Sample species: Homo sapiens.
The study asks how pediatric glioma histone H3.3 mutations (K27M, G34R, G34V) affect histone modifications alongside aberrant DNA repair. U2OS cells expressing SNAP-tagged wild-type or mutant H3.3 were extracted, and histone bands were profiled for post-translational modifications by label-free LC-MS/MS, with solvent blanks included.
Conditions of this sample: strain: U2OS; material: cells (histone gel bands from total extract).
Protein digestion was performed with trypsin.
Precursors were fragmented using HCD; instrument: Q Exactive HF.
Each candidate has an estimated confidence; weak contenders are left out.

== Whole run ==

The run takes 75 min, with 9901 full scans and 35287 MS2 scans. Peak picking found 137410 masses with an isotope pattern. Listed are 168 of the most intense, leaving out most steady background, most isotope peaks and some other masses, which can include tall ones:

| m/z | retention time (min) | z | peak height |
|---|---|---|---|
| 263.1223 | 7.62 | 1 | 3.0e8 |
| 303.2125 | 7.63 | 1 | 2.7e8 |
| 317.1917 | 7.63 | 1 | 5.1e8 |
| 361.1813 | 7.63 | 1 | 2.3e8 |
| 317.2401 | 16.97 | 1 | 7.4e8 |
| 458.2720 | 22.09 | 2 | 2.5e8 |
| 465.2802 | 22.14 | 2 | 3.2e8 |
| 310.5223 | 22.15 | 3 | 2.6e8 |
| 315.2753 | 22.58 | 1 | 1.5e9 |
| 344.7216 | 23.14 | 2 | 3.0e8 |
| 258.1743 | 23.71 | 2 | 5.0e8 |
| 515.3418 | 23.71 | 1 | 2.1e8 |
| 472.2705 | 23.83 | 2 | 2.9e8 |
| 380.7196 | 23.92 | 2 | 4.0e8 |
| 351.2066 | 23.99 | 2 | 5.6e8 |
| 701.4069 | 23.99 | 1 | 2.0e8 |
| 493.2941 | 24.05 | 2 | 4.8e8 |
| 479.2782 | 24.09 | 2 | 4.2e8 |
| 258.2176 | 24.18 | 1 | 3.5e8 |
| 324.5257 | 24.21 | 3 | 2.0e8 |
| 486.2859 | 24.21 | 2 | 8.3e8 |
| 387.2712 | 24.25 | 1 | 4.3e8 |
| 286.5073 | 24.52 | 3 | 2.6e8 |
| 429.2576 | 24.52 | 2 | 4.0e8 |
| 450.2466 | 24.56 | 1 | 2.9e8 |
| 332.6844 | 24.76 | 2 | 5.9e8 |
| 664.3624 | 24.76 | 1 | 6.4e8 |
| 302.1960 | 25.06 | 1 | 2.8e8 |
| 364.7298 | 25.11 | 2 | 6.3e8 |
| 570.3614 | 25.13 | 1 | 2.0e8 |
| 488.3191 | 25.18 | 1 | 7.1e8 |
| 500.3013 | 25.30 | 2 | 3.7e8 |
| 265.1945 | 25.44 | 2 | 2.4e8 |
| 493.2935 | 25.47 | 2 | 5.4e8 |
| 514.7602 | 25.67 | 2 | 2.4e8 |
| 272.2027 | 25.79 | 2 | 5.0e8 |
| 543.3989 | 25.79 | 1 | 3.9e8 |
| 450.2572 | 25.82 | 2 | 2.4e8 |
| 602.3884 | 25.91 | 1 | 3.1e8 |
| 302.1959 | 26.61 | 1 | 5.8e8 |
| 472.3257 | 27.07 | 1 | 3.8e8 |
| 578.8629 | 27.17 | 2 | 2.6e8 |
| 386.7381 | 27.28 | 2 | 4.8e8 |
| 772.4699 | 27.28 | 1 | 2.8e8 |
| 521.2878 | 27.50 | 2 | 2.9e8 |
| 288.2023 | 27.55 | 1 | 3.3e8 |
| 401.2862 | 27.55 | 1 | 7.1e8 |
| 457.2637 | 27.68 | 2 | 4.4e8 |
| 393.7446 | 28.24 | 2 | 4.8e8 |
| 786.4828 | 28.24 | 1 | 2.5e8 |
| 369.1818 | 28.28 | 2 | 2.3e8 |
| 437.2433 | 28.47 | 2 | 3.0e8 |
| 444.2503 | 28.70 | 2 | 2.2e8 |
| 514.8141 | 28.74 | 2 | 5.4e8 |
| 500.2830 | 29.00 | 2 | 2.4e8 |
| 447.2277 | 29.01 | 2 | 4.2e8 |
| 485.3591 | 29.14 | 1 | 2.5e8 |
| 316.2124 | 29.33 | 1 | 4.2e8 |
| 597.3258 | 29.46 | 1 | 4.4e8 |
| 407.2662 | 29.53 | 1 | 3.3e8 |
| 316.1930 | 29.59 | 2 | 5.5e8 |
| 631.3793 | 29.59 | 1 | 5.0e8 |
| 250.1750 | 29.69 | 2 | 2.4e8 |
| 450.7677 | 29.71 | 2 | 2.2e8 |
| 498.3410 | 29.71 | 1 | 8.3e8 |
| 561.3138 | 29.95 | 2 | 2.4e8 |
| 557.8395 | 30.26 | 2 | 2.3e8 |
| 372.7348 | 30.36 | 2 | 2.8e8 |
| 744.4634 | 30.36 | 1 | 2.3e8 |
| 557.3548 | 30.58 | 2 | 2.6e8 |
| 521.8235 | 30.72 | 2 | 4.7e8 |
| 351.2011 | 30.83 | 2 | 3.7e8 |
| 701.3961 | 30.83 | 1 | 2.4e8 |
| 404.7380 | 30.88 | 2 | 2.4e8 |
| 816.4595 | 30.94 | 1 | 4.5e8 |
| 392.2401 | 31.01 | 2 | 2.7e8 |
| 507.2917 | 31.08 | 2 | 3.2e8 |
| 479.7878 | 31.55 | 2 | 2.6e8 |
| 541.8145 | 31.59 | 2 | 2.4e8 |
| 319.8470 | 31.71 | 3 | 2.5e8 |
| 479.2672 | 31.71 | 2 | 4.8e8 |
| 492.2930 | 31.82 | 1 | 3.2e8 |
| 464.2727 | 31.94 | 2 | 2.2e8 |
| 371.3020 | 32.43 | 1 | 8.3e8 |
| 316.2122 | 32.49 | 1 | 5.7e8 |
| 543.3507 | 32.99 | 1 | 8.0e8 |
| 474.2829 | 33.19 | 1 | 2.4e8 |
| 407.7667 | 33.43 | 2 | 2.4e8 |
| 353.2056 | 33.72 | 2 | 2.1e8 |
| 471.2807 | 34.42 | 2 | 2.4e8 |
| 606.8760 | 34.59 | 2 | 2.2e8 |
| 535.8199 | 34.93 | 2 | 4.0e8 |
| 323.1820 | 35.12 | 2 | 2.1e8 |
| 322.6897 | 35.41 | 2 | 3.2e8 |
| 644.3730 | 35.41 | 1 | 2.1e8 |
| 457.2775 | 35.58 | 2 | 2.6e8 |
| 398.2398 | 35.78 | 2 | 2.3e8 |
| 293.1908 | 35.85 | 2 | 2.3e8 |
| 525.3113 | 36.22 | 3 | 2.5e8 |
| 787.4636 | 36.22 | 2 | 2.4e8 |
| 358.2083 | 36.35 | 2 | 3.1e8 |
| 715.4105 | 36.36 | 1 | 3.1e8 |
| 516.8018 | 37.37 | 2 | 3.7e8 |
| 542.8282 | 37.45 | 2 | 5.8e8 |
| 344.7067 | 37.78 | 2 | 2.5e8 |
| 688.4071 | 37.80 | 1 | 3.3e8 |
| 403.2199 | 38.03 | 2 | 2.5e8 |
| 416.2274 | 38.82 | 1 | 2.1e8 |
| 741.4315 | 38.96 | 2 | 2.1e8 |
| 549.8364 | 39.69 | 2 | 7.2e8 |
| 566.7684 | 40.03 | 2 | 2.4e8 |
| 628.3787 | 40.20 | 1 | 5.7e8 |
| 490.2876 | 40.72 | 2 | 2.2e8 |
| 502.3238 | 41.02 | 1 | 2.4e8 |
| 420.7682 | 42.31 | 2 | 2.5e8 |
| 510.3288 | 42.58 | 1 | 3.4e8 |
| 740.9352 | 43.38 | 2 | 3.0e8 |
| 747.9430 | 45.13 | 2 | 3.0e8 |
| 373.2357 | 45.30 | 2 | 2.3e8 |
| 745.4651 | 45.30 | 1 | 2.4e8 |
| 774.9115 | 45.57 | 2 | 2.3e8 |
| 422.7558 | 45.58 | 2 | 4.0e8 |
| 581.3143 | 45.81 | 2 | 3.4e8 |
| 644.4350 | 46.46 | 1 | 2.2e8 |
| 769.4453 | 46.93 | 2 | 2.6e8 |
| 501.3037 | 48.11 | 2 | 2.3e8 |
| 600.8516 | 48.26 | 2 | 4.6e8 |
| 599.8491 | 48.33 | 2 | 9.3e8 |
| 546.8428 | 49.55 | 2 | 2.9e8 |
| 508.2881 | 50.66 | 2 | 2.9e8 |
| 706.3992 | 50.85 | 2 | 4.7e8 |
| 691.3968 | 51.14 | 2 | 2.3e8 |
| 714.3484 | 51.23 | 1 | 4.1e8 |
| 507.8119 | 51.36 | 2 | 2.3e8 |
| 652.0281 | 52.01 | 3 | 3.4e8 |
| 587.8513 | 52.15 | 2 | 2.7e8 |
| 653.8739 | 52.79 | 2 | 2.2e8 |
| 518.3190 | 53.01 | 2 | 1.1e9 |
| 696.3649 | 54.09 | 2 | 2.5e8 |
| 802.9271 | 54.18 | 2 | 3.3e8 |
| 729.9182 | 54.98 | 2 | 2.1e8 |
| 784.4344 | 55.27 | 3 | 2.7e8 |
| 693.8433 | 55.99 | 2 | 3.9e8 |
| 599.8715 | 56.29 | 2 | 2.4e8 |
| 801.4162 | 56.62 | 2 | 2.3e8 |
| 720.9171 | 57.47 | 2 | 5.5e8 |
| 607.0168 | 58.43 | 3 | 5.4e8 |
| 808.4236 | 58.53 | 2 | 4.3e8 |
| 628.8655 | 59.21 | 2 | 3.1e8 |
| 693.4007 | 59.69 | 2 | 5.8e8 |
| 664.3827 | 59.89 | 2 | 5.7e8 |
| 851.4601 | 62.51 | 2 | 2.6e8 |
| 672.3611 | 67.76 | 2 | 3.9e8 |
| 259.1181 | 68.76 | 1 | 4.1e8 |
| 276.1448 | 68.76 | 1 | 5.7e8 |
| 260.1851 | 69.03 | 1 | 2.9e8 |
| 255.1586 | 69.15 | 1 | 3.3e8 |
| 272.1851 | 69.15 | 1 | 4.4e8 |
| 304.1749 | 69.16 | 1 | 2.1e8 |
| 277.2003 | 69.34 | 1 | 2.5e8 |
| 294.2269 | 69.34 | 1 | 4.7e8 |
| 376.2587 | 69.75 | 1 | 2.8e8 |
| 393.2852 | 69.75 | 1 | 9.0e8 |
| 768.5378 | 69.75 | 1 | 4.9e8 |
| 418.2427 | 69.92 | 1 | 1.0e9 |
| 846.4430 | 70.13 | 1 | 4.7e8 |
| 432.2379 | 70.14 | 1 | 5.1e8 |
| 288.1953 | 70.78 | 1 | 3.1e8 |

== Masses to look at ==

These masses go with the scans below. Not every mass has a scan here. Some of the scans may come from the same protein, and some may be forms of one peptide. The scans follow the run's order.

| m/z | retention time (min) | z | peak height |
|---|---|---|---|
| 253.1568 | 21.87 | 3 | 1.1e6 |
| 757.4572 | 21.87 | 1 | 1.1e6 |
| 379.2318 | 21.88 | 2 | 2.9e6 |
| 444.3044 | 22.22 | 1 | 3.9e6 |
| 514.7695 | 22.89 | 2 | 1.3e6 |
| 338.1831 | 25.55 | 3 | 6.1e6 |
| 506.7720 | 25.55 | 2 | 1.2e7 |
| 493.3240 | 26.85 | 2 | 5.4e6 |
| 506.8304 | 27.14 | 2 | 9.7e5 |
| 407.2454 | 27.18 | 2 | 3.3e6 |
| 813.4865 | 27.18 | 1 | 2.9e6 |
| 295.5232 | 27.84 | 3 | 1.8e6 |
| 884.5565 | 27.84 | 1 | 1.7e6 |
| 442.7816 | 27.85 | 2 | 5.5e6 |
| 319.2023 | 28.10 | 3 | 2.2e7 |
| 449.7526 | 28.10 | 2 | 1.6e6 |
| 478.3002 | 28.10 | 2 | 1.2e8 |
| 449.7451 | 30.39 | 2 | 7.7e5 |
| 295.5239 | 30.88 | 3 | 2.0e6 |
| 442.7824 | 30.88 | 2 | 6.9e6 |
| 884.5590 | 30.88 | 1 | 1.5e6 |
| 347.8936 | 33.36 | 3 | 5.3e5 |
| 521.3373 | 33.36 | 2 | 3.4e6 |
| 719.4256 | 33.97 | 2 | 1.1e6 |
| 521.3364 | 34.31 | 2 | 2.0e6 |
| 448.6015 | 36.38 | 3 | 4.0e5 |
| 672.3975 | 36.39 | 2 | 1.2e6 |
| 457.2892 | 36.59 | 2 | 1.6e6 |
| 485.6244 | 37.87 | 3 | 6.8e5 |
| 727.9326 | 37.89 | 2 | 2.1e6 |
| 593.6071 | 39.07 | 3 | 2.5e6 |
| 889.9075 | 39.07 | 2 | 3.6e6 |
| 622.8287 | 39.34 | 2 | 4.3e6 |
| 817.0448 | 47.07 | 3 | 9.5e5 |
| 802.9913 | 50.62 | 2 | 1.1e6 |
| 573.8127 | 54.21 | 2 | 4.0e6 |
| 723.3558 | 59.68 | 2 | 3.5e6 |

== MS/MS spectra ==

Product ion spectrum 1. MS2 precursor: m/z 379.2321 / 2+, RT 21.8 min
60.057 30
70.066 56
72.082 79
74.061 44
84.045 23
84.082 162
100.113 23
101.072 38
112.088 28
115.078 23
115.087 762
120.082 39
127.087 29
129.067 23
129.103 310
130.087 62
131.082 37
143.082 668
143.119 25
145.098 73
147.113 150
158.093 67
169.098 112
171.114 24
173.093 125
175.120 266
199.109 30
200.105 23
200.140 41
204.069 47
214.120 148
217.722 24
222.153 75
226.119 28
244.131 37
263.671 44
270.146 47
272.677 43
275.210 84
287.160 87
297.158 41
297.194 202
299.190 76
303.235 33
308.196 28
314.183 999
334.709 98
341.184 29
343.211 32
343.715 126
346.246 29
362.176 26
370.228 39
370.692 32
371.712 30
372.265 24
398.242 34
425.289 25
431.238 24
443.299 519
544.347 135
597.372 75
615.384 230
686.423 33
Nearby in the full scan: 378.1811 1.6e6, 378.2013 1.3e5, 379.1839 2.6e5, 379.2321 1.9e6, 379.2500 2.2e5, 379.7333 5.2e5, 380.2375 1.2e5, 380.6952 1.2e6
Peaks accounted for: 147.11 -> y1, 275.21 -> y2, 346.25 -> y3, 443.30 -> y4, 222.15 -> y4 2+, 544.35 -> y5, 272.68 -> y5 2+, 615.38 -> y6, 308.20 -> y6 2+, 686.42 -> y7, 343.72 -> y7 2+, 143.08 -> b2, 214.12 -> b3, 129.10 -> y1-H2O, 130.09 -> y1-NH3, 425.29 -> y4-H2O, 263.67 -> y5-H2O 2+, 597.37 -> y6-H2O, 299.19 -> y6-H2O 2+, 334.71 -> y7-H2O 2+, 297.16 -> b4-H2O, 115.09 -> a2, 370.23 -> precursor-H2O 2+, 145.10 -> internal AT-CO, 169.10 -> internal PA, 171.11 -> internal TP-CO, 173.09 -> internal AT, 199.11 -> internal TP, 200.14 -> internal AK, 226.12 -> internal AAT-H2O, 244.13 -> internal AAT, 270.15 -> internal ATP, 297.19 -> internal PAK, 341.18 -> internal AATP, 398.24 -> internal TPAK, 70.07 -> imm(P), 74.06 -> imm(T), 84.08 -> imm(K-NH3)
Interpretation: AAATPAKK (confidence 0.99)
Protein: Nucleolin (NCL, P19338)

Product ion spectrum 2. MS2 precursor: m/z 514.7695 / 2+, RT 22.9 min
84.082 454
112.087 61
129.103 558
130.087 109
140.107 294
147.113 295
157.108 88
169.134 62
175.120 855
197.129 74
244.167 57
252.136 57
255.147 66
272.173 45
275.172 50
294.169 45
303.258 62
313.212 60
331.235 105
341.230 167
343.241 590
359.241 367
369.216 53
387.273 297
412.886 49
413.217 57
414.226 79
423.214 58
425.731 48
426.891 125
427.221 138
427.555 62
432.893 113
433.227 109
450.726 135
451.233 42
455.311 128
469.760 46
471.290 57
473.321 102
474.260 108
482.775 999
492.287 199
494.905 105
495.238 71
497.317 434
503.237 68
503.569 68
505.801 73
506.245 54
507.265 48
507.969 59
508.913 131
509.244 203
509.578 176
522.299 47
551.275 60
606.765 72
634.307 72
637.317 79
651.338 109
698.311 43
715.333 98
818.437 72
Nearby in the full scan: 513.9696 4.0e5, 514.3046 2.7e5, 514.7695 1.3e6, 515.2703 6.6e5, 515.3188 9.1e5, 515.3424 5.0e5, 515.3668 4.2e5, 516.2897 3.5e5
Peaks accounted for: no assignments
Interpretation: unknown

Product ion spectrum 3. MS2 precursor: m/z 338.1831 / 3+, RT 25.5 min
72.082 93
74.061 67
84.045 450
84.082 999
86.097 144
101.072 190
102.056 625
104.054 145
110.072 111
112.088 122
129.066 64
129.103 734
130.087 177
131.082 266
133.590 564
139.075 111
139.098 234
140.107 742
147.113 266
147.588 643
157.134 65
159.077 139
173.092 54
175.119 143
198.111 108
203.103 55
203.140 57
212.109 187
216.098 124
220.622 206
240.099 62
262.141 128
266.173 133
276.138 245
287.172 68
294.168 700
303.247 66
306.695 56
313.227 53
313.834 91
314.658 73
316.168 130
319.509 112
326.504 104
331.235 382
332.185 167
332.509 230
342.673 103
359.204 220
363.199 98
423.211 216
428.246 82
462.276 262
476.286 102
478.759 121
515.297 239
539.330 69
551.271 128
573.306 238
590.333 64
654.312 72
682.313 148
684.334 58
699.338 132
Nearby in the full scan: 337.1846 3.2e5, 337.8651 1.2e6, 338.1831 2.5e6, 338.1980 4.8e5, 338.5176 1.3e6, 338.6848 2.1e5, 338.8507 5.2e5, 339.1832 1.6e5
Peaks accounted for: 147.11 -> y1, 74.06 -> y1 2+, 331.24 -> y2, 462.28 -> y3, 590.33 -> y4, 294.17 -> b2, 147.59 -> b2 2+, 423.21 -> b3, 212.11 -> b3 2+, 551.27 -> b4, 276.14 -> b4 2+, 682.31 -> b5, 129.10 -> y1-H2O, 130.09 -> y1-NH3, 313.23 -> y2-H2O, 573.31 -> y4-NH3, 139.08 -> b2-NH3 2+, 203.10 -> b3-H2O 2+, 266.17 -> a2, 654.31 -> a5, 332.19 -> precursor-H2O 3+, 332.51 -> precursor-NH3 3+, 84.05 -> imm(E-H2O), 84.08 -> imm(K-NH3), 101.07 -> imm(Q), 102.06 -> imm(E), 104.05 -> imm(M), 110.07 -> imm(H), 112.09 -> imm(R-NH3)
Interpretation: RHEQMK[Propionyl]K (confidence 0.90)
Protein: Septin-7 (SEPTIN7, Q16181)

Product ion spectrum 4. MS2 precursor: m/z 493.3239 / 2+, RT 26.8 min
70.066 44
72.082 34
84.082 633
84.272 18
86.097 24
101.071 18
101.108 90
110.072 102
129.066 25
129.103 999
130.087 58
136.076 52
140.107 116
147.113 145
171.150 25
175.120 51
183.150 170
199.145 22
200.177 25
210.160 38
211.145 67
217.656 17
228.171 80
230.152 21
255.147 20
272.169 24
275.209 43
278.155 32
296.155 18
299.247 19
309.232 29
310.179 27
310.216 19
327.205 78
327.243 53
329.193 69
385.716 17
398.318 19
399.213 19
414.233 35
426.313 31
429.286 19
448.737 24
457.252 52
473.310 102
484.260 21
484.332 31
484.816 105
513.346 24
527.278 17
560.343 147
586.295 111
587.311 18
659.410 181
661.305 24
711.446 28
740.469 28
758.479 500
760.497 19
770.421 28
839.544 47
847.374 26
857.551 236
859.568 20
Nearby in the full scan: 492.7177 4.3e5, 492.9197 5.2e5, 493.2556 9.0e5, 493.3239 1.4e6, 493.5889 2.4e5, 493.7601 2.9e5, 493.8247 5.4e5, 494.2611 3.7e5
Peaks accounted for: 147.11 -> y1, 275.21 -> y2, 473.31 -> y4, 560.34 -> y5, 659.41 -> y6, 758.48 -> y7, 857.55 -> y8, 228.17 -> b2, 327.24 -> b3, 426.31 -> b4, 513.35 -> b5, 711.45 -> b7, 839.54 -> b8, 129.10 -> y1-H2O, 130.09 -> y1-NH3, 740.47 -> y7-H2O, 210.16 -> b2-H2O, 211.15 -> b2-NH3, 309.23 -> b3-H2O, 310.22 -> b3-NH3, 101.11 -> a1, 200.18 -> a2, 299.25 -> a3, 398.32 -> a4, 484.82 -> precursor-NH3 2+, 171.15 -> internal VV-CO, 199.15 -> internal VV, 230.15 -> internal TK, 327.21 -> internal PTK, 70.07 -> imm(P), 72.08 -> imm(V), 84.08 -> imm(K-NH3)
Interpretation: KVVVSPTKK (confidence 0.99)
Protein: Nucleolin (NCL, P19338)

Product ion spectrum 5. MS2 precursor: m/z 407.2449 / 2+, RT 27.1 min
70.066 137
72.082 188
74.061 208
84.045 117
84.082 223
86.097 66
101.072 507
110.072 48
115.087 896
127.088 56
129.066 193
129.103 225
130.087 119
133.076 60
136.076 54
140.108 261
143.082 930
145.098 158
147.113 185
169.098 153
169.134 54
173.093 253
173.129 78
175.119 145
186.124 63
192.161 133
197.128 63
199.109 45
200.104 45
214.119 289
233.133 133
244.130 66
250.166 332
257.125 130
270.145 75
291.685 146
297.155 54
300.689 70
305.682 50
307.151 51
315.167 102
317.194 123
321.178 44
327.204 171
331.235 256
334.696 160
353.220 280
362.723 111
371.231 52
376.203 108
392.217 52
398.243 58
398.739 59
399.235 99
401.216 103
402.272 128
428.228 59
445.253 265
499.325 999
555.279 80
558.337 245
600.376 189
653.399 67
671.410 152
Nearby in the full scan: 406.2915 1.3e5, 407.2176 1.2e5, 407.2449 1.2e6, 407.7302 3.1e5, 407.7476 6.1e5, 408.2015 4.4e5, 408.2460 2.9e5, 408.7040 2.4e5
Relative to scan 1, this peptide measures about 56.03 Da heavier. Shared peaks include that scan's b2, b3 and y1. Shifted by that mass, divided by the ion's charge: scan 1's y2 to 331.24, y3 to 402.27, y4 to 499.33, y4 2+ to 250.17, y5 to 600.38.
Peaks accounted for: 147.11 -> y1, 331.24 -> y2, 402.27 -> y3, 499.33 -> y4, 250.17 -> y4 2+, 600.38 -> y5, 300.69 -> y5 2+, 671.41 -> y6, 143.08 -> b2, 214.12 -> b3, 315.17 -> b4, 129.10 -> y1-H2O, 130.09 -> y1-NH3, 291.69 -> y5-H2O 2+, 653.40 -> y6-H2O, 327.20 -> y6-H2O 2+, 362.72 -> y7-H2O 2+, 297.16 -> b4-H2O, 115.09 -> a2, 186.12 -> a3, 398.24 -> precursor-H2O 2+, 145.10 -> internal AT-CO, 169.10 -> internal PA, 173.09 -> internal AT, 199.11 -> internal TP, 244.13 -> internal AAT, 270.15 -> internal ATP, 353.22 -> internal PAK[Propionyl], 70.07 -> imm(P), 74.06 -> imm(T), 84.08 -> imm(K-NH3)
Interpretation: AAATPAK[Propionyl]K (confidence 0.90)
Protein: Nucleolin (NCL, P19338)

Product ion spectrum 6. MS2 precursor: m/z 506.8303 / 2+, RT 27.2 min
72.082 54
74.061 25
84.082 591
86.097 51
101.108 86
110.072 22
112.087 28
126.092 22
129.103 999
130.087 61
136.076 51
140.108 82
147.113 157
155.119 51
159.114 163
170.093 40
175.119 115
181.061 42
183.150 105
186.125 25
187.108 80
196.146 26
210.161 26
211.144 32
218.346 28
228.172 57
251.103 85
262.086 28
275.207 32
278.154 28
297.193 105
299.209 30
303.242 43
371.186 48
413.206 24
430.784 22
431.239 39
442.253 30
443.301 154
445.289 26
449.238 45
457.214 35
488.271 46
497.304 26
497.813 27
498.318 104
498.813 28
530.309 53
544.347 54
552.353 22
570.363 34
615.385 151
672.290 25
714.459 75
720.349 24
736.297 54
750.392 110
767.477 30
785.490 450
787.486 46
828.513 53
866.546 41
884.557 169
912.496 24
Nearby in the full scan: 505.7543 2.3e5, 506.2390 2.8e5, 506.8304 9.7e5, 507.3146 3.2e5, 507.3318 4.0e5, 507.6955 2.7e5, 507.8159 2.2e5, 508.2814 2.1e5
Peaks accounted for: 147.11 -> y1, 275.21 -> y2, 443.30 -> y4, 544.35 -> y5, 615.39 -> y6, 714.46 -> y7, 785.49 -> y8, 884.56 -> y9, 228.17 -> b2, 299.21 -> b3, 570.36 -> b6, 866.55 -> b9, 129.10 -> y1-H2O, 130.09 -> y1-NH3, 767.48 -> y8-H2O, 210.16 -> b2-H2O, 211.14 -> b2-NH3, 552.35 -> b6-H2O, 101.11 -> a1, 498.32 -> precursor-NH3 2+, 297.19 -> internal PAK, 72.08 -> imm(V), 74.06 -> imm(T), 84.08 -> imm(K-NH3)
Interpretation: KVAVATPAKK (confidence 0.99)
Protein: Nucleolin (NCL, P19338)

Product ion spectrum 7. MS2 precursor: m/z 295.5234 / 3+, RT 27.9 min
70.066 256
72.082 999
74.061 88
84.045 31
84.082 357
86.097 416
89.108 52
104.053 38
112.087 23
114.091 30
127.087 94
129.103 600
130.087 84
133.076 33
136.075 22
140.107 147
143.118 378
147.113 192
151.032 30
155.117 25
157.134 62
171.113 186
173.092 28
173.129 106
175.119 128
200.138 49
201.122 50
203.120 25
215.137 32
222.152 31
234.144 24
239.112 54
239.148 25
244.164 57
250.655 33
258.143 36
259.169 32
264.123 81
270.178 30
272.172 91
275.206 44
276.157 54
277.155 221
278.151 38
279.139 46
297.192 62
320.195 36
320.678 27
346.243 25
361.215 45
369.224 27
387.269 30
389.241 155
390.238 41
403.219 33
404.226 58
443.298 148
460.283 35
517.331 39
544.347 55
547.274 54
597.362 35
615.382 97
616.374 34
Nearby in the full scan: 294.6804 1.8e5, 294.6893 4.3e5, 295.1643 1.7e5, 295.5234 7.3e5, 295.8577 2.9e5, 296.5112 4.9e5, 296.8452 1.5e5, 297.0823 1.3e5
Against scan 6, the neutral mass is about 128.10 Da lighter. Recurring here: that scan's y1, y2, y4, y5 and y6. Shifted by that mass: that scan's b3 to 171.11 (b2 here).
Peaks accounted for: 147.11 -> y1, 74.06 -> y1 2+, 275.21 -> y2, 346.24 -> y3, 443.30 -> y4, 222.15 -> y4 2+, 544.35 -> y5, 615.38 -> y6, 171.11 -> b2, 270.18 -> b3, 129.10 -> y1-H2O, 130.09 -> y1-NH3, 597.36 -> y6-H2O, 361.22 -> b8-NH3 2+, 143.12 -> a2, 173.09 -> internal AT, 200.14 -> internal AK, 297.19 -> internal PAK, 70.07 -> imm(P), 72.08 -> imm(V), 84.08 -> imm(K-NH3)
Interpretation: VAVATPAKK (confidence 0.99)
Protein: Nucleolin (NCL, P19338)

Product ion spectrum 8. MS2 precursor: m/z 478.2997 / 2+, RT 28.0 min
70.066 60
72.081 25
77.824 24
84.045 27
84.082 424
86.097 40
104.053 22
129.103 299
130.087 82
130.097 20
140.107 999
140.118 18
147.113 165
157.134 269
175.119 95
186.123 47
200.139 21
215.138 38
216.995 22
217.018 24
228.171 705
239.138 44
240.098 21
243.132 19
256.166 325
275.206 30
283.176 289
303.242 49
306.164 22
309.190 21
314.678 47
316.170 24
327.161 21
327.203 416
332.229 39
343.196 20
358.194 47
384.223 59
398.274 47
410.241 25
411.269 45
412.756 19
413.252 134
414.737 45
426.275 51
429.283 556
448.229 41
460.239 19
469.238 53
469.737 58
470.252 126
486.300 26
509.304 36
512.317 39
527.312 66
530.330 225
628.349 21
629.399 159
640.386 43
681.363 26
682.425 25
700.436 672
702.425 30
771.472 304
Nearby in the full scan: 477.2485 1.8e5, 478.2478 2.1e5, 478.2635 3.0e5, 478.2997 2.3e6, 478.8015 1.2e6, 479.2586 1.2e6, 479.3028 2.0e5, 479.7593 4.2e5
Peaks accounted for: 147.11 -> y1, 275.21 -> y2, 332.23 -> y3, 429.28 -> y4, 530.33 -> y5, 629.40 -> y6, 700.44 -> y7, 771.47 -> y8, 256.17 -> b2, 327.20 -> b3, 426.28 -> b4, 129.10 -> y1-H2O, 130.09 -> y1-NH3, 411.27 -> y4-H2O, 512.32 -> y5-H2O, 682.43 -> y7-H2O, 239.14 -> b2-NH3, 309.19 -> b3-H2O, 509.30 -> b5-H2O, 157.13 -> a1, 228.17 -> a2, 398.27 -> a4, 186.12 -> internal GK, 283.18 -> internal PGK, 343.20 -> internal AAVT, 384.22 -> internal TPGK, 70.07 -> imm(P), 72.08 -> imm(V), 84.08 -> imm(K-NH3)
Interpretation: K[Propionyl]AAVTPGKK (confidence 0.85)
Protein: Nucleolin (NCL, P19338)

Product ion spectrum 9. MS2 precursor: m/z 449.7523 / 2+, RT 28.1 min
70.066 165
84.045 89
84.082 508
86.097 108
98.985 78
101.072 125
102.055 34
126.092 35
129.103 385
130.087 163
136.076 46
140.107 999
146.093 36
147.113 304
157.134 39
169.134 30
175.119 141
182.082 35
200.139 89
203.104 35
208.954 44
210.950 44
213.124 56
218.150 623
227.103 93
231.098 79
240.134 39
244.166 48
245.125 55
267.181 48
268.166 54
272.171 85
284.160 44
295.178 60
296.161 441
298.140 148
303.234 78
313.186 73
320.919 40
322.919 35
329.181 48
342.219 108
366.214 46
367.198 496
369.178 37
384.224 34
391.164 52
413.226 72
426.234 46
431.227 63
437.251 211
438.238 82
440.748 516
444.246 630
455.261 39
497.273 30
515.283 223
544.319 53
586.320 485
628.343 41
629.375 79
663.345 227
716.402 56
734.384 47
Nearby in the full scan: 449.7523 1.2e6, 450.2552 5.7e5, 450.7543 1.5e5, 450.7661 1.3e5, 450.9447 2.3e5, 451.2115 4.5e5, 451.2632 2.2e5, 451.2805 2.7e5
Peaks accounted for: 147.11 -> y1, 218.15 -> y2, 444.25 -> y4, 515.28 -> y5, 586.32 -> y6, 313.19 -> b2, 384.22 -> b3, 455.26 -> b4, 129.10 -> y1-H2O, 130.09 -> y1-NH3, 200.14 -> y2-H2O, 329.18 -> y3-H2O, 426.23 -> y4-H2O, 497.27 -> y5-H2O, 295.18 -> b2-H2O, 296.16 -> b2-NH3, 366.21 -> b3-H2O, 367.20 -> b3-NH3, 437.25 -> b4-H2O, 438.24 -> b4-NH3, 663.35 -> b6-H2O, 734.38 -> b7-H2O, 101.07 -> a1, 440.75 -> precursor-H2O 2+, 227.10 -> internal PE, 240.13 -> internal AAP, 298.14 -> internal APE, 369.18 -> internal AAPE, 70.07 -> imm(P), 84.05 -> imm(E-H2O), 84.08 -> imm(K-NH3), 102.06 -> imm(E)
Interpretation: QK[Propionyl]AAPEAK (confidence 0.90)
Protein: Nucleolin (NCL, P19338)

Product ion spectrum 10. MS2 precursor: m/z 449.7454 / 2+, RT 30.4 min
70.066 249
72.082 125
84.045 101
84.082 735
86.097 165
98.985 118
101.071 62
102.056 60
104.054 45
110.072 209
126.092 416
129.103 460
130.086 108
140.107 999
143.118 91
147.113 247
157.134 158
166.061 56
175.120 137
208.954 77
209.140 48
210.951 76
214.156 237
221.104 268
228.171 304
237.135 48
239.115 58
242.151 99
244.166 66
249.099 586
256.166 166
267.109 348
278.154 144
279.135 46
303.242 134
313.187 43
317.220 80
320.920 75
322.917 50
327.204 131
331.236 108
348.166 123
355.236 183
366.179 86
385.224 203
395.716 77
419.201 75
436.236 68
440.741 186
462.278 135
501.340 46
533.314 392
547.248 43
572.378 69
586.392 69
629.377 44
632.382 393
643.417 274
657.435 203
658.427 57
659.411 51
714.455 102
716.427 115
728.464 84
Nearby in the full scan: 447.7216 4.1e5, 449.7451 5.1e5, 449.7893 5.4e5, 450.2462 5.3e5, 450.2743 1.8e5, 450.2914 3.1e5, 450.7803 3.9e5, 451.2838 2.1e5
Peaks accounted for: 147.11 -> y1, 278.15 -> y2, 462.28 -> y3, 533.31 -> y4, 632.38 -> y5, 385.22 -> y6 2+, 267.11 -> b2, 366.18 -> b3, 129.10 -> y1-H2O, 130.09 -> y1-NH3, 249.10 -> b2-H2O, 348.17 -> b3-H2O, 102.06 -> a1, 239.12 -> a2, 440.74 -> precursor-H2O 2+, 355.24 -> internal VAK[Propionyl], 72.08 -> imm(V), 84.05 -> imm(E-H2O), 84.08 -> imm(K-NH3), 104.05 -> imm(M), 110.07 -> imm(H)
Interpretation: EHVAK[Propionyl]MK (confidence 0.90)
Protein: Septin-7 (SEPTIN7, Q16181)

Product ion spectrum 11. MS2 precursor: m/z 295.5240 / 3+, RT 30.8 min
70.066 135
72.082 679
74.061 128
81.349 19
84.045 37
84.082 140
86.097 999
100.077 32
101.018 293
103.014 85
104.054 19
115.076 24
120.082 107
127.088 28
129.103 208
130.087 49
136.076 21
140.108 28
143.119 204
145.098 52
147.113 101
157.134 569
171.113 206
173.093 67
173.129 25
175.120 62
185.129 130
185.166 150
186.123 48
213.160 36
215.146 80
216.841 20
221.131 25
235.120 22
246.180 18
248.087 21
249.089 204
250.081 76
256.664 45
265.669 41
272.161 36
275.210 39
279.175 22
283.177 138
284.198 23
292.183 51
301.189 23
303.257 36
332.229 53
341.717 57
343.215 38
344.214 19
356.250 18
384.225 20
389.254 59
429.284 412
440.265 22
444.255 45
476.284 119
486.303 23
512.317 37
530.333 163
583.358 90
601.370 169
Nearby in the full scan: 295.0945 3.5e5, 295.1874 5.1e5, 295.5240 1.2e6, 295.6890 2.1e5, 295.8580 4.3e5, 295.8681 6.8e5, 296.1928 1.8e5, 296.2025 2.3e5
Peaks accounted for: 147.11 -> y1, 74.06 -> y1 2+, 275.21 -> y2, 332.23 -> y3, 429.28 -> y4, 215.15 -> y4 2+, 530.33 -> y5, 265.67 -> y5 2+, 601.37 -> y6, 301.19 -> y6 2+, 185.13 -> b2, 284.20 -> b3, 129.10 -> y1-H2O, 130.09 -> y1-NH3, 512.32 -> y5-H2O, 256.66 -> y5-H2O 2+, 583.36 -> y6-H2O, 292.18 -> y6-H2O 2+, 341.72 -> y7-H2O 2+, 157.13 -> a2, 143.12 -> internal VA-CO, 145.10 -> internal AT-CO, 171.11 -> internal VA, 173.09 -> internal AT, 185.17 -> internal LV-CO, 186.12 -> internal GK, 213.16 -> internal LV, 272.16 -> internal VAT, 283.18 -> internal PGK, 384.23 -> internal TPGK, 70.07 -> imm(P), 72.08 -> imm(V), 84.08 -> imm(K-NH3), 86.10 -> imm(L/I)
Interpretation: ALVATPGKK (confidence 0.99)
Protein: Nucleolin (NCL, P19338)

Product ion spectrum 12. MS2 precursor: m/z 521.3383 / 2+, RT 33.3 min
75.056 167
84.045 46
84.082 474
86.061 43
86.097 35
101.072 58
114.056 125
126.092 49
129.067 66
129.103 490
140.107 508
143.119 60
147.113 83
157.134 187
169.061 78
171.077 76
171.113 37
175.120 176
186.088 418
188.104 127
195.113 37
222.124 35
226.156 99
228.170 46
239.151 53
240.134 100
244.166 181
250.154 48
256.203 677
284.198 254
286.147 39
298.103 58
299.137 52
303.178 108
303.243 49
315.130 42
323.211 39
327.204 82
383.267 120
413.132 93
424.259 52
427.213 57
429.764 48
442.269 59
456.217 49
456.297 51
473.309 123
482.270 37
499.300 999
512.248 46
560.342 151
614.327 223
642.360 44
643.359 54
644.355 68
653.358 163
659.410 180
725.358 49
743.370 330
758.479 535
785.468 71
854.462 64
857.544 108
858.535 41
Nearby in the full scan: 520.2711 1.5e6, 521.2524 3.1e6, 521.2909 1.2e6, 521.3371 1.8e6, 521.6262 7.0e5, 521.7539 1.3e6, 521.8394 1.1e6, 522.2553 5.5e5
Relative to scan 4, this peptide measures about 56.03 Da heavier. Recurring here: that scan's y1, y4, y5, y6, y7 and y8. Shifted by that mass: scan 4's b2 to 284.20, b3 to 383.27.
Peaks accounted for: 147.11 -> y1, 473.31 -> y4, 560.34 -> y5, 659.41 -> y6, 758.48 -> y7, 857.54 -> y8, 284.20 -> b2, 383.27 -> b3, 129.10 -> y1-H2O, 157.13 -> a1, 256.20 -> a2, 327.20 -> internal PTK, 84.08 -> imm(K-NH3)
Interpretation: K[Propionyl]VVVSPTKK (confidence 0.90)
Protein: Nucleolin (NCL, P19338)

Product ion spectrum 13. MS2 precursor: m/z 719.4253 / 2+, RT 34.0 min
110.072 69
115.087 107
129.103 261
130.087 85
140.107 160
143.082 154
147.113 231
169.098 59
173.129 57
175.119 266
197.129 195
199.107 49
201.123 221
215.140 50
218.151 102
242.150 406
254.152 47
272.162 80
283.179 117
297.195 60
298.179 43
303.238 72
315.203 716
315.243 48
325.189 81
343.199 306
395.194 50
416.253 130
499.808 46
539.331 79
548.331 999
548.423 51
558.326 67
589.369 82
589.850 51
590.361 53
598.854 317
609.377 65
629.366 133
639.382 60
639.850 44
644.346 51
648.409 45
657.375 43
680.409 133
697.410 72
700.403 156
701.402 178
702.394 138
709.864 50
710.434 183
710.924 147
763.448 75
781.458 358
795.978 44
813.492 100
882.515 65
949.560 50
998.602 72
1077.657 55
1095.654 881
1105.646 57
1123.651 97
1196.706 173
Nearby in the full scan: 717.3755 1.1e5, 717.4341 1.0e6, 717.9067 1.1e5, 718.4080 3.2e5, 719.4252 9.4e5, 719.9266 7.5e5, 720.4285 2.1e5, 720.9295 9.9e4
Peaks accounted for: 147.11 -> y1, 218.15 -> y2, 315.20 -> y3, 416.25 -> y4, 558.33 -> y6, 629.37 -> y7, 813.49 -> y8, 998.60 -> y10, 499.81 -> y10 2+, 1095.65 -> y11, 548.33 -> y11 2+, 1196.71 -> y12, 598.85 -> y12 2+, 143.08 -> b2, 242.15 -> b3, 343.20 -> b4, 1123.65 -> b12, 129.10 -> y1-H2O, 130.09 -> y1-NH3, 201.12 -> y2-NH3, 297.20 -> y3-H2O, 298.18 -> y3-NH3, 1077.66 -> y11-H2O, 539.33 -> y11-H2O 2+, 589.85 -> y12-H2O 2+, 639.38 -> y13-H2O 2+, 325.19 -> b4-H2O, 1105.65 -> b12-H2O, 115.09 -> a2, 169.10 -> internal PA, 199.11 -> internal TP, 254.15 -> internal AVT-H2O, 272.16 -> internal AVT, 283.18 -> internal PGK, 609.38 -> internal PGKK[Propionyl]AA
Interpretation: AAVTPGKK[Propionyl]AAATPAK (confidence 0.75); else AAVTPGK[Propionyl]KAAATPAK (confidence 0.15)
Protein: Nucleolin (NCL, P19338)

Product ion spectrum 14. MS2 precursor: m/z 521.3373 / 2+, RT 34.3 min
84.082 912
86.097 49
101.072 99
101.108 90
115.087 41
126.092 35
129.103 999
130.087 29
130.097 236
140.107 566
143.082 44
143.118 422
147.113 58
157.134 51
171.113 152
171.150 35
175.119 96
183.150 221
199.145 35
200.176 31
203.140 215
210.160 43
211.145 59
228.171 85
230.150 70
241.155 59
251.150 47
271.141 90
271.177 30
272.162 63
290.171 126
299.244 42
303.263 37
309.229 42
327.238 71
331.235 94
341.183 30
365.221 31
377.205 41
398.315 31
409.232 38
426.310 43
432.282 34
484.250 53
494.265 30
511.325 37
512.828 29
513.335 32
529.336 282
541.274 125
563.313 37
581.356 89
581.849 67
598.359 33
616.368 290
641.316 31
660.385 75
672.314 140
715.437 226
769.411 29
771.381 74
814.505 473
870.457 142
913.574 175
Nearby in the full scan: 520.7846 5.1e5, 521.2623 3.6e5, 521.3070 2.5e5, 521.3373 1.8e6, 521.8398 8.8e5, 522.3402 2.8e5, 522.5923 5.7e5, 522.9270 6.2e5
Compared with scan 4, this peptide measures about 56.03 Da heavier. The peaks in common include scan 4's b2, b3, b4 and y1. Moved by the same mass: that scan's y2 to 331.24, y4 to 529.34, y5 to 616.37, y6 to 715.44, y7 to 814.51.
Peaks accounted for: 147.11 -> y1, 331.24 -> y2, 432.28 -> y3, 529.34 -> y4, 616.37 -> y5, 715.44 -> y6, 814.51 -> y7, 913.57 -> y8, 228.17 -> b2, 327.24 -> b3, 426.31 -> b4, 129.10 -> y1-H2O, 130.09 -> y1-NH3, 511.33 -> y4-H2O, 598.36 -> y5-H2O, 210.16 -> b2-H2O, 211.15 -> b2-NH3, 309.23 -> b3-H2O, 101.11 -> a1, 200.18 -> a2, 299.24 -> a3, 398.32 -> a4, 512.83 -> precursor-NH3 2+, 84.08 -> imm(K-NH3), 513.34 -> precursor-NH3 2+ isotope
Interpretation: KVVVSPTK[Propionyl]K (confidence 0.90)
Protein: Nucleolin (NCL, P19338)

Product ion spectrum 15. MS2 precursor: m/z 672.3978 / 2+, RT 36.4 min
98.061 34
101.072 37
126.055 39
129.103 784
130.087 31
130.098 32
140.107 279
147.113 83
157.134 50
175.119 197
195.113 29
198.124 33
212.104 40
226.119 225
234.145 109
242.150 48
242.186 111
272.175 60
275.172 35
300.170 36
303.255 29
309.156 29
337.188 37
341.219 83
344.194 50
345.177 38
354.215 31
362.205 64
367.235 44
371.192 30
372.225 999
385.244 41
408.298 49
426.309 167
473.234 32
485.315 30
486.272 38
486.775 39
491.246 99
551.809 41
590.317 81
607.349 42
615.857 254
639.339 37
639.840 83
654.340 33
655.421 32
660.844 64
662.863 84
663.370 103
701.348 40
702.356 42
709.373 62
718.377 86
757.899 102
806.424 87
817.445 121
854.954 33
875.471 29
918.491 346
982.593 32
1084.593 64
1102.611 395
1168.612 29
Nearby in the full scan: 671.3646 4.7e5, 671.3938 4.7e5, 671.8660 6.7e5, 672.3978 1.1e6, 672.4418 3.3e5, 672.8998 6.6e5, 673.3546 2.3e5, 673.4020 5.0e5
Peaks accounted for: 147.11 -> y1, 234.15 -> y2, 362.21 -> y3, 491.25 -> y4, 590.32 -> y5, 718.38 -> y6, 817.45 -> y7, 918.49 -> y8, 1102.61 -> y9, 551.81 -> y9 2+, 615.86 -> y10 2+, 242.19 -> b2, 426.31 -> b3, 982.59 -> b8, 129.10 -> y1-H2O, 130.09 -> y1-NH3, 344.19 -> y3-H2O, 345.18 -> y3-NH3, 473.23 -> y4-H2O, 701.35 -> y6-NH3, 1084.59 -> y9-H2O, 607.35 -> y10-NH3 2+, 408.30 -> b3-H2O, 367.24 -> internal K[Propionyl]TV-H2O, 385.24 -> internal K[Propionyl]TV, 101.07 -> imm(Q)
Interpretation: IKK[Propionyl]TVQVEQSK (confidence 0.90)
Protein: Septin-7 (SEPTIN7, Q16181)

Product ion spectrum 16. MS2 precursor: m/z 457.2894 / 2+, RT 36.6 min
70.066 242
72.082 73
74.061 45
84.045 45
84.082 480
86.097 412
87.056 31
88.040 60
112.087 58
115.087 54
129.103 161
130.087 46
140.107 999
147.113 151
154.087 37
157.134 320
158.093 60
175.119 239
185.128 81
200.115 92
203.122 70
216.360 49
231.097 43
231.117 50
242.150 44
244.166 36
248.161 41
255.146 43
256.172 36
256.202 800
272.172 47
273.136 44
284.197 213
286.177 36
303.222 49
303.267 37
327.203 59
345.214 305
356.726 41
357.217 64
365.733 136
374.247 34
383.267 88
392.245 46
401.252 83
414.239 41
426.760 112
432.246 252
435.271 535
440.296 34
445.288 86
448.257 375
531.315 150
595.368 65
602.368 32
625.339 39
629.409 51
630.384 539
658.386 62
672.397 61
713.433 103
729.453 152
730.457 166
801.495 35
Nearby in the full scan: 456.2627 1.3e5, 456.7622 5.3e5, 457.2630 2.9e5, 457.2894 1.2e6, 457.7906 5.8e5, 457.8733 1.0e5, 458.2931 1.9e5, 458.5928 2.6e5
Compared with scan 12, this peptide measures about 128.10 Da lighter. Shared peaks include that scan's b2, b3 and y1. Shifted by that mass: that scan's y4 to 345.21 (y3 here), y5 to 432.25 (y4 here), y6 to 531.32 (y5 here), y7 to 630.38 (y6 here), y8 to 729.45 (y7 here).
Peaks accounted for: 147.11 -> y1, 248.16 -> y2, 345.21 -> y3, 432.25 -> y4, 531.32 -> y5, 630.38 -> y6, 729.45 -> y7, 284.20 -> b2, 383.27 -> b3, 129.10 -> y1-H2O, 130.09 -> y1-NH3, 327.20 -> y3-H2O, 414.24 -> y4-H2O, 157.13 -> a1, 256.20 -> a2, 286.18 -> internal VVS, 70.07 -> imm(P), 72.08 -> imm(V), 74.06 -> imm(T), 84.08 -> imm(K-NH3)
Interpretation: K[Propionyl]VVVSPTK (confidence 0.90)
Protein: Nucleolin (NCL, P19338)

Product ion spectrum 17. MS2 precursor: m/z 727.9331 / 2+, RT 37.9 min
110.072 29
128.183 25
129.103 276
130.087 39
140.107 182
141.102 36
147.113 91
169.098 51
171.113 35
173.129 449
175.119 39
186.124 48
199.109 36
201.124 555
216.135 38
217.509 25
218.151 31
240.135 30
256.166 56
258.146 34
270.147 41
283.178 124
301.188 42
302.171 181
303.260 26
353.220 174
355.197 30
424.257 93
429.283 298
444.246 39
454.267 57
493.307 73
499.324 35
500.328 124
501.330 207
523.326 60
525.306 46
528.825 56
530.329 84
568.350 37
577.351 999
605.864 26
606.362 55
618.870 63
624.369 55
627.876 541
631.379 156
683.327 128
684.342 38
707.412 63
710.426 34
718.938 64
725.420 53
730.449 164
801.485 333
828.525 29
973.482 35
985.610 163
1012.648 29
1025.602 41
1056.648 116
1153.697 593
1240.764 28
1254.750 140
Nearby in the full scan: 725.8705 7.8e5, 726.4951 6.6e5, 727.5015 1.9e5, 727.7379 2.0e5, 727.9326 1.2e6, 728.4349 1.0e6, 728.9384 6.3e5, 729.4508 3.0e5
Peaks accounted for: 147.11 -> y1, 429.28 -> y4, 530.33 -> y5, 631.38 -> y6, 730.45 -> y7, 801.49 -> y8, 985.61 -> y9, 493.31 -> y9 2+, 1056.65 -> y10, 528.83 -> y10 2+, 1153.70 -> y11, 577.35 -> y11 2+, 1254.75 -> y12, 627.88 -> y12 2+, 201.12 -> b2, 302.17 -> b3, 725.42 -> b7, 129.10 -> y1-H2O, 130.09 -> y1-NH3, 568.35 -> y11-H2O 2+, 618.87 -> y12-H2O 2+, 707.41 -> b7-H2O, 454.27 -> b9-H2O 2+, 173.13 -> a2, 141.10 -> internal PA-CO, 169.10 -> internal PA, 171.11 -> internal AV, 186.12 -> internal GK, 199.11 -> internal TP, 256.17 -> internal AK[Propionyl], 270.15 -> internal TPA, 283.18 -> internal PGK, 353.22 -> internal PAK[Propionyl], 424.26 -> internal PAK[Propionyl]A, 523.33 -> internal PAK[Propionyl]AV, 624.37 -> internal PAK[Propionyl]AVT
Interpretation: TVTPAK[Propionyl]AVTTPGKK (confidence 0.90)
Protein: Nucleolin (NCL, P19338)

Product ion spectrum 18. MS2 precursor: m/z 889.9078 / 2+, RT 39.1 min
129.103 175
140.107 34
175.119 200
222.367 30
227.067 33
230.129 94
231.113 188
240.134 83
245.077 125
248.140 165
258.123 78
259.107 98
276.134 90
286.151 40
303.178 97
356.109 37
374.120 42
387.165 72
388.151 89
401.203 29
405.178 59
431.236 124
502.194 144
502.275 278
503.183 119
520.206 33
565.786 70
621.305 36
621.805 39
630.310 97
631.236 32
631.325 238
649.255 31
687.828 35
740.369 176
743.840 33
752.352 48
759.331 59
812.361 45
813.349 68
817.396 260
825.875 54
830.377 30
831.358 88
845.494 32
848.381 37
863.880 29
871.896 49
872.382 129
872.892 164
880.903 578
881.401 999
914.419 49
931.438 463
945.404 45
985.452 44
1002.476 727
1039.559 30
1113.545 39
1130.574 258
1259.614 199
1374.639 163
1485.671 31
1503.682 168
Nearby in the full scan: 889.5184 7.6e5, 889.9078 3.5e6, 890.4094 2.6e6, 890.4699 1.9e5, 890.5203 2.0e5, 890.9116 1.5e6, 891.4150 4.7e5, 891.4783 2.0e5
Peaks accounted for: 175.12 -> y1, 303.18 -> y2, 431.24 -> y3, 502.28 -> y4, 817.40 -> y6, 931.44 -> y7, 1002.48 -> y8, 1130.57 -> y9, 565.79 -> y9 2+, 1259.61 -> y10, 630.31 -> y10 2+, 1374.64 -> y11, 687.83 -> y11 2+, 1503.68 -> y12, 752.35 -> y12 2+, 825.88 -> y13 2+, 276.13 -> b2, 405.18 -> b3, 520.21 -> b4, 649.26 -> b5, 848.38 -> b7, 286.15 -> y2-NH3, 914.42 -> y7-NH3, 985.45 -> y8-NH3, 1113.55 -> y9-NH3, 621.31 -> y10-H2O 2+, 621.81 -> y10-NH3 2+, 1485.67 -> y12-H2O, 743.84 -> y12-NH3 2+, 258.12 -> b2-H2O, 259.11 -> b2-NH3, 387.17 -> b3-H2O, 388.15 -> b3-NH3, 502.19 -> b4-H2O, 503.18 -> b4-NH3, 631.24 -> b5-H2O, 759.33 -> b6-H2O, 830.38 -> b7-H2O, 831.36 -> b7-NH3, 945.40 -> b8-NH3, 248.14 -> a2, 880.90 -> precursor-H2O 2+, 881.40 -> precursor-NH3 2+, 227.07 -> internal ED-H2O, 245.08 -> internal ED, 356.11 -> internal EDE-H2O, 374.12 -> internal EDE
Interpretation: QFEDEKANWEAQQR (confidence 0.99)
Protein: Septin-7 (SEPTIN7, Q16181)

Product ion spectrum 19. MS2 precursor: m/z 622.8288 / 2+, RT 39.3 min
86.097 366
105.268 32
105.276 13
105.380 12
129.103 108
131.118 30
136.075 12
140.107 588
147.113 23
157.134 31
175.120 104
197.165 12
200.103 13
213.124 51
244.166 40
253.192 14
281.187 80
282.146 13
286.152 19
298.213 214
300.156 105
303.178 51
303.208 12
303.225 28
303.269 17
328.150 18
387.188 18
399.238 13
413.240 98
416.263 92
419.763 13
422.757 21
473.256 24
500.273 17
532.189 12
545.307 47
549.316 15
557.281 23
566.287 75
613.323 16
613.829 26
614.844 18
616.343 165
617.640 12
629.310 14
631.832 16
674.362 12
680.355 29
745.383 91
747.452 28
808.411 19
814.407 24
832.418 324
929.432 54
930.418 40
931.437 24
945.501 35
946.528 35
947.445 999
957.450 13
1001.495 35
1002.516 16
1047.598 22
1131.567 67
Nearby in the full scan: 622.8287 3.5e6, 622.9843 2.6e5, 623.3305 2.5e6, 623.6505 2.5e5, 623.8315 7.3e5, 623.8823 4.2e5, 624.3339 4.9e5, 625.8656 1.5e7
Peaks accounted for: 175.12 -> y1, 303.18 -> y2, 416.26 -> y3, 545.31 -> y4, 616.34 -> y5, 745.38 -> y6, 832.42 -> y7, 947.45 -> y8, 1131.57 -> y9, 566.29 -> y9 2+, 298.21 -> b2, 413.24 -> b3, 500.27 -> b4, 629.31 -> b5, 286.15 -> y2-NH3, 399.24 -> y3-NH3, 814.41 -> y7-H2O, 929.43 -> y8-H2O, 930.42 -> y8-NH3, 557.28 -> y9-H2O 2+, 281.19 -> b2-NH3, 613.83 -> precursor-H2O 2+, 300.16 -> internal K[Propionyl]D, 387.19 -> internal K[Propionyl]DS, 86.10 -> imm(L/I)
Interpretation: LK[Propionyl]DSEAELQR (confidence 0.90)
Protein: Septin-7 (SEPTIN7, Q16181)

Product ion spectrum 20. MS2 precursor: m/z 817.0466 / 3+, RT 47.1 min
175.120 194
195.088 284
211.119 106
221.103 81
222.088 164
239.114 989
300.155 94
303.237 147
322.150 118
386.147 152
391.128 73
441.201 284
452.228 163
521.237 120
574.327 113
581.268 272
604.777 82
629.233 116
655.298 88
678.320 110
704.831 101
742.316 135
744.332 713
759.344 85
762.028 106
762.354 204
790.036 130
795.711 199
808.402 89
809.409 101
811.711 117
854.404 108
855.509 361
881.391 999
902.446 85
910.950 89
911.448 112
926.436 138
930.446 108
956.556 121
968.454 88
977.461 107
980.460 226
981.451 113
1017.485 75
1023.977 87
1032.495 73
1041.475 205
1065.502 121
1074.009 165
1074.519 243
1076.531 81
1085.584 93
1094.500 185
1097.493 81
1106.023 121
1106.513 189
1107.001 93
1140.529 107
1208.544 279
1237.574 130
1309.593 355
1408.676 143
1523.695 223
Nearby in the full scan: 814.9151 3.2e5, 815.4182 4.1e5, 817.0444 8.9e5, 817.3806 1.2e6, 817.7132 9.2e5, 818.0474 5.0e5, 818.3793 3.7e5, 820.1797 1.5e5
Peaks accounted for: 175.12 -> y1, 452.23 -> y3, 581.27 -> y4, 744.33 -> y5, 881.39 -> y6, 441.20 -> y6 2+, 980.46 -> y7, 1094.50 -> y8, 1208.54 -> y9, 604.78 -> y9 2+, 1309.59 -> y10, 655.30 -> y10 2+, 1408.68 -> y11, 704.83 -> y11 2+, 1523.70 -> y12, 762.35 -> y12 2+, 854.40 -> y13 2+, 910.95 -> y14 2+, 968.45 -> y15 2+, 1032.50 -> y16 2+, 1106.02 -> y17 2+, 239.11 -> b2, 386.15 -> b3, 629.23 -> b5, 742.32 -> b6, 926.44 -> b7, 1041.48 -> b8, 521.24 -> b8 2+, 1140.53 -> b9, 678.32 -> b11 2+, 902.45 -> y14-NH3 2+, 1023.98 -> y16-NH3 2+, 1074.01 -> y17-CH4SO 2+, 1097.49 -> y17-NH3 2+, 221.10 -> b2-H2O, 322.15 -> b3-CH4SO, 1076.53 -> b9-CH4SO, 211.12 -> a2, 795.71 -> precursor-CH4SO 3+, 300.16 -> internal K[Propionyl]D, 391.13 -> internal M[Oxidation]QD, 911.45 -> y14 2+ isotope, 1074.52 -> y17-CH4SO 2+ isotope
Interpretation: THM[Oxidation]QDLK[Propionyl]DVTNNVHYENYR (confidence 0.90)
Protein: Septin-7 (SEPTIN7, Q16181)

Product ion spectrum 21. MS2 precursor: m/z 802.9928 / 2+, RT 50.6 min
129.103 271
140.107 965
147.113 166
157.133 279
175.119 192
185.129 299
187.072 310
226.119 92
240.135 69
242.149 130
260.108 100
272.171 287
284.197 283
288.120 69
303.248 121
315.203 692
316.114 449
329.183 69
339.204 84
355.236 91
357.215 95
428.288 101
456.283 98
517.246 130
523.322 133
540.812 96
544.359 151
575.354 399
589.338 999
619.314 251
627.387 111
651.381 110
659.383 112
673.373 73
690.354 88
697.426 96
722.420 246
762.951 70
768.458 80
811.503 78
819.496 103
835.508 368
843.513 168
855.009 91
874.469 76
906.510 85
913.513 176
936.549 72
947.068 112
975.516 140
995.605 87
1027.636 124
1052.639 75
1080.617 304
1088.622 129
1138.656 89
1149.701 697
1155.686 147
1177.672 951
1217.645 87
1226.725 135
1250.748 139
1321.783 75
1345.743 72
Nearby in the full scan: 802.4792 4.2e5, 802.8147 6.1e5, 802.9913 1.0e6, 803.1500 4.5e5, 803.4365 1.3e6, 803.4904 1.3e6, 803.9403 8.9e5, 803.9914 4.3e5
Compared with scan 11, the neutral mass is about 720.42 Da heavier. Shared peaks include scan 11's b2, b3 and y1. Shifted by that mass, divided by the ion's charge: that scan's y3 to 1052.64 (y10 here), y4 to 1149.70 (y11 here), y4 2+ to 575.35 (y11 2+ here), y5 to 1250.75 (y12 here), y6 to 1321.78 (y13 here).
Peaks accounted for: 147.11 -> y1, 315.20 -> y3, 428.29 -> y4, 627.39 -> y7, 811.50 -> y8, 1052.64 -> y10, 1149.70 -> y11, 575.35 -> y11 2+, 1250.75 -> y12, 1321.78 -> y13, 185.13 -> b2, 284.20 -> b3, 355.24 -> b4, 456.28 -> b5, 129.10 -> y1-H2O, 157.13 -> a2, 339.20 -> internal PGK[Propionyl], 523.32 -> internal PGK[Propionyl]K[Propionyl], 651.38 -> internal PGK[Propionyl]K[Propionyl]GA
Interpretation: ALVATPGK[Propionyl]K[Propionyl]GAAIPAK (confidence 0.90)
Protein: Nucleolin (NCL, P19338)

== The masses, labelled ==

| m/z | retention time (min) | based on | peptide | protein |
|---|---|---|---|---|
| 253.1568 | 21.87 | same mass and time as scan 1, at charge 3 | AAATPAKK | NCL |
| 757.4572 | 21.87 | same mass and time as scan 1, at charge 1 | AAATPAKK | NCL |
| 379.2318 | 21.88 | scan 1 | AAATPAKK | NCL |
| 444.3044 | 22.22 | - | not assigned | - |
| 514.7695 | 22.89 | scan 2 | not assigned | - |
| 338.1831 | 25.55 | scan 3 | RHEQMK[Propionyl]K | SEPTIN7 |
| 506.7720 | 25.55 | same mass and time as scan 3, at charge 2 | RHEQMK[Propionyl]K | SEPTIN7 |
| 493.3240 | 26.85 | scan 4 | KVVVSPTKK | NCL |
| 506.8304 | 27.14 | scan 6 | KVAVATPAKK | NCL |
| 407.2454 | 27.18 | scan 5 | AAATPAK[Propionyl]K | NCL |
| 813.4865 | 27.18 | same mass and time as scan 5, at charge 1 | AAATPAK[Propionyl]K | NCL |
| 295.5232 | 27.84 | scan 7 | VAVATPAKK | NCL |
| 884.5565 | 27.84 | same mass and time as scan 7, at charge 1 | VAVATPAKK | NCL |
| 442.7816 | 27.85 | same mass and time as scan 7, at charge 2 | VAVATPAKK | NCL |
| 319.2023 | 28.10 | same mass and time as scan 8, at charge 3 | K[Propionyl]AAVTPGKK | NCL |
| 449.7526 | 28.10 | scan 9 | QK[Propionyl]AAPEAK | NCL |
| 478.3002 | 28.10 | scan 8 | K[Propionyl]AAVTPGKK | NCL |
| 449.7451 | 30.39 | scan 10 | EHVAK[Propionyl]MK | SEPTIN7 |
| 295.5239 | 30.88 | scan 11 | ALVATPGKK | NCL |
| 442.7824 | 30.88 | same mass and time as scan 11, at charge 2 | ALVATPGKK | NCL |
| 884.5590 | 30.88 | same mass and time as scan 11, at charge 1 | ALVATPGKK | NCL |
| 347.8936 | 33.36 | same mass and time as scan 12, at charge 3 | K[Propionyl]VVVSPTKK | NCL |
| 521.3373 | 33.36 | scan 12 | K[Propionyl]VVVSPTKK | NCL |
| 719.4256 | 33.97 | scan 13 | AAVTPGKK[Propionyl]AAATPAK (site uncertain) | NCL |
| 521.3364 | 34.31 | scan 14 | KVVVSPTK[Propionyl]K | NCL |
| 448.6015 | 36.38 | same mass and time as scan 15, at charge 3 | IKK[Propionyl]TVQVEQSK | SEPTIN7 |
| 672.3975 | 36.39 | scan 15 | IKK[Propionyl]TVQVEQSK | SEPTIN7 |
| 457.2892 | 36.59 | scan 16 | K[Propionyl]VVVSPTK | NCL |
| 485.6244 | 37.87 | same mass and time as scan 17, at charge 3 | TVTPAK[Propionyl]AVTTPGKK | NCL |
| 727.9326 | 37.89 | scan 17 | TVTPAK[Propionyl]AVTTPGKK | NCL |
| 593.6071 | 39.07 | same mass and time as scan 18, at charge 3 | QFEDEKANWEAQQR | SEPTIN7 |
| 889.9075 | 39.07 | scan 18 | QFEDEKANWEAQQR | SEPTIN7 |
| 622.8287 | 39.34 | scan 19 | LK[Propionyl]DSEAELQR | SEPTIN7 |
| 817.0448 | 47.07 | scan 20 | THM[Oxidation]QDLK[Propionyl]DVTNNVHYENYR | SEPTIN7 |
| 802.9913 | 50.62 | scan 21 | ALVATPGK[Propionyl]K[Propionyl]GAAIPAK | NCL |
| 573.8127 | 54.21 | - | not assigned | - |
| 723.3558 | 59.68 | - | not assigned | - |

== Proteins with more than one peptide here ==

- Scans 1, 4, 5, 6, 7, 8, 9, 11, 12, 13, 14, 16, 17 and 21: 11 peptides of Nucleolin (NCL, P19338). These scans cover residues 63-110, 117-132 and 287-294 of its 710 residues.
- Scans 3, 10, 15, 18, 19 and 20: 6 peptides of Septin-7 (SEPTIN7, Q16181). These scans cover residues 87-97, 292-310, 345-351, 372-388 and 403-416 of its 437 residues.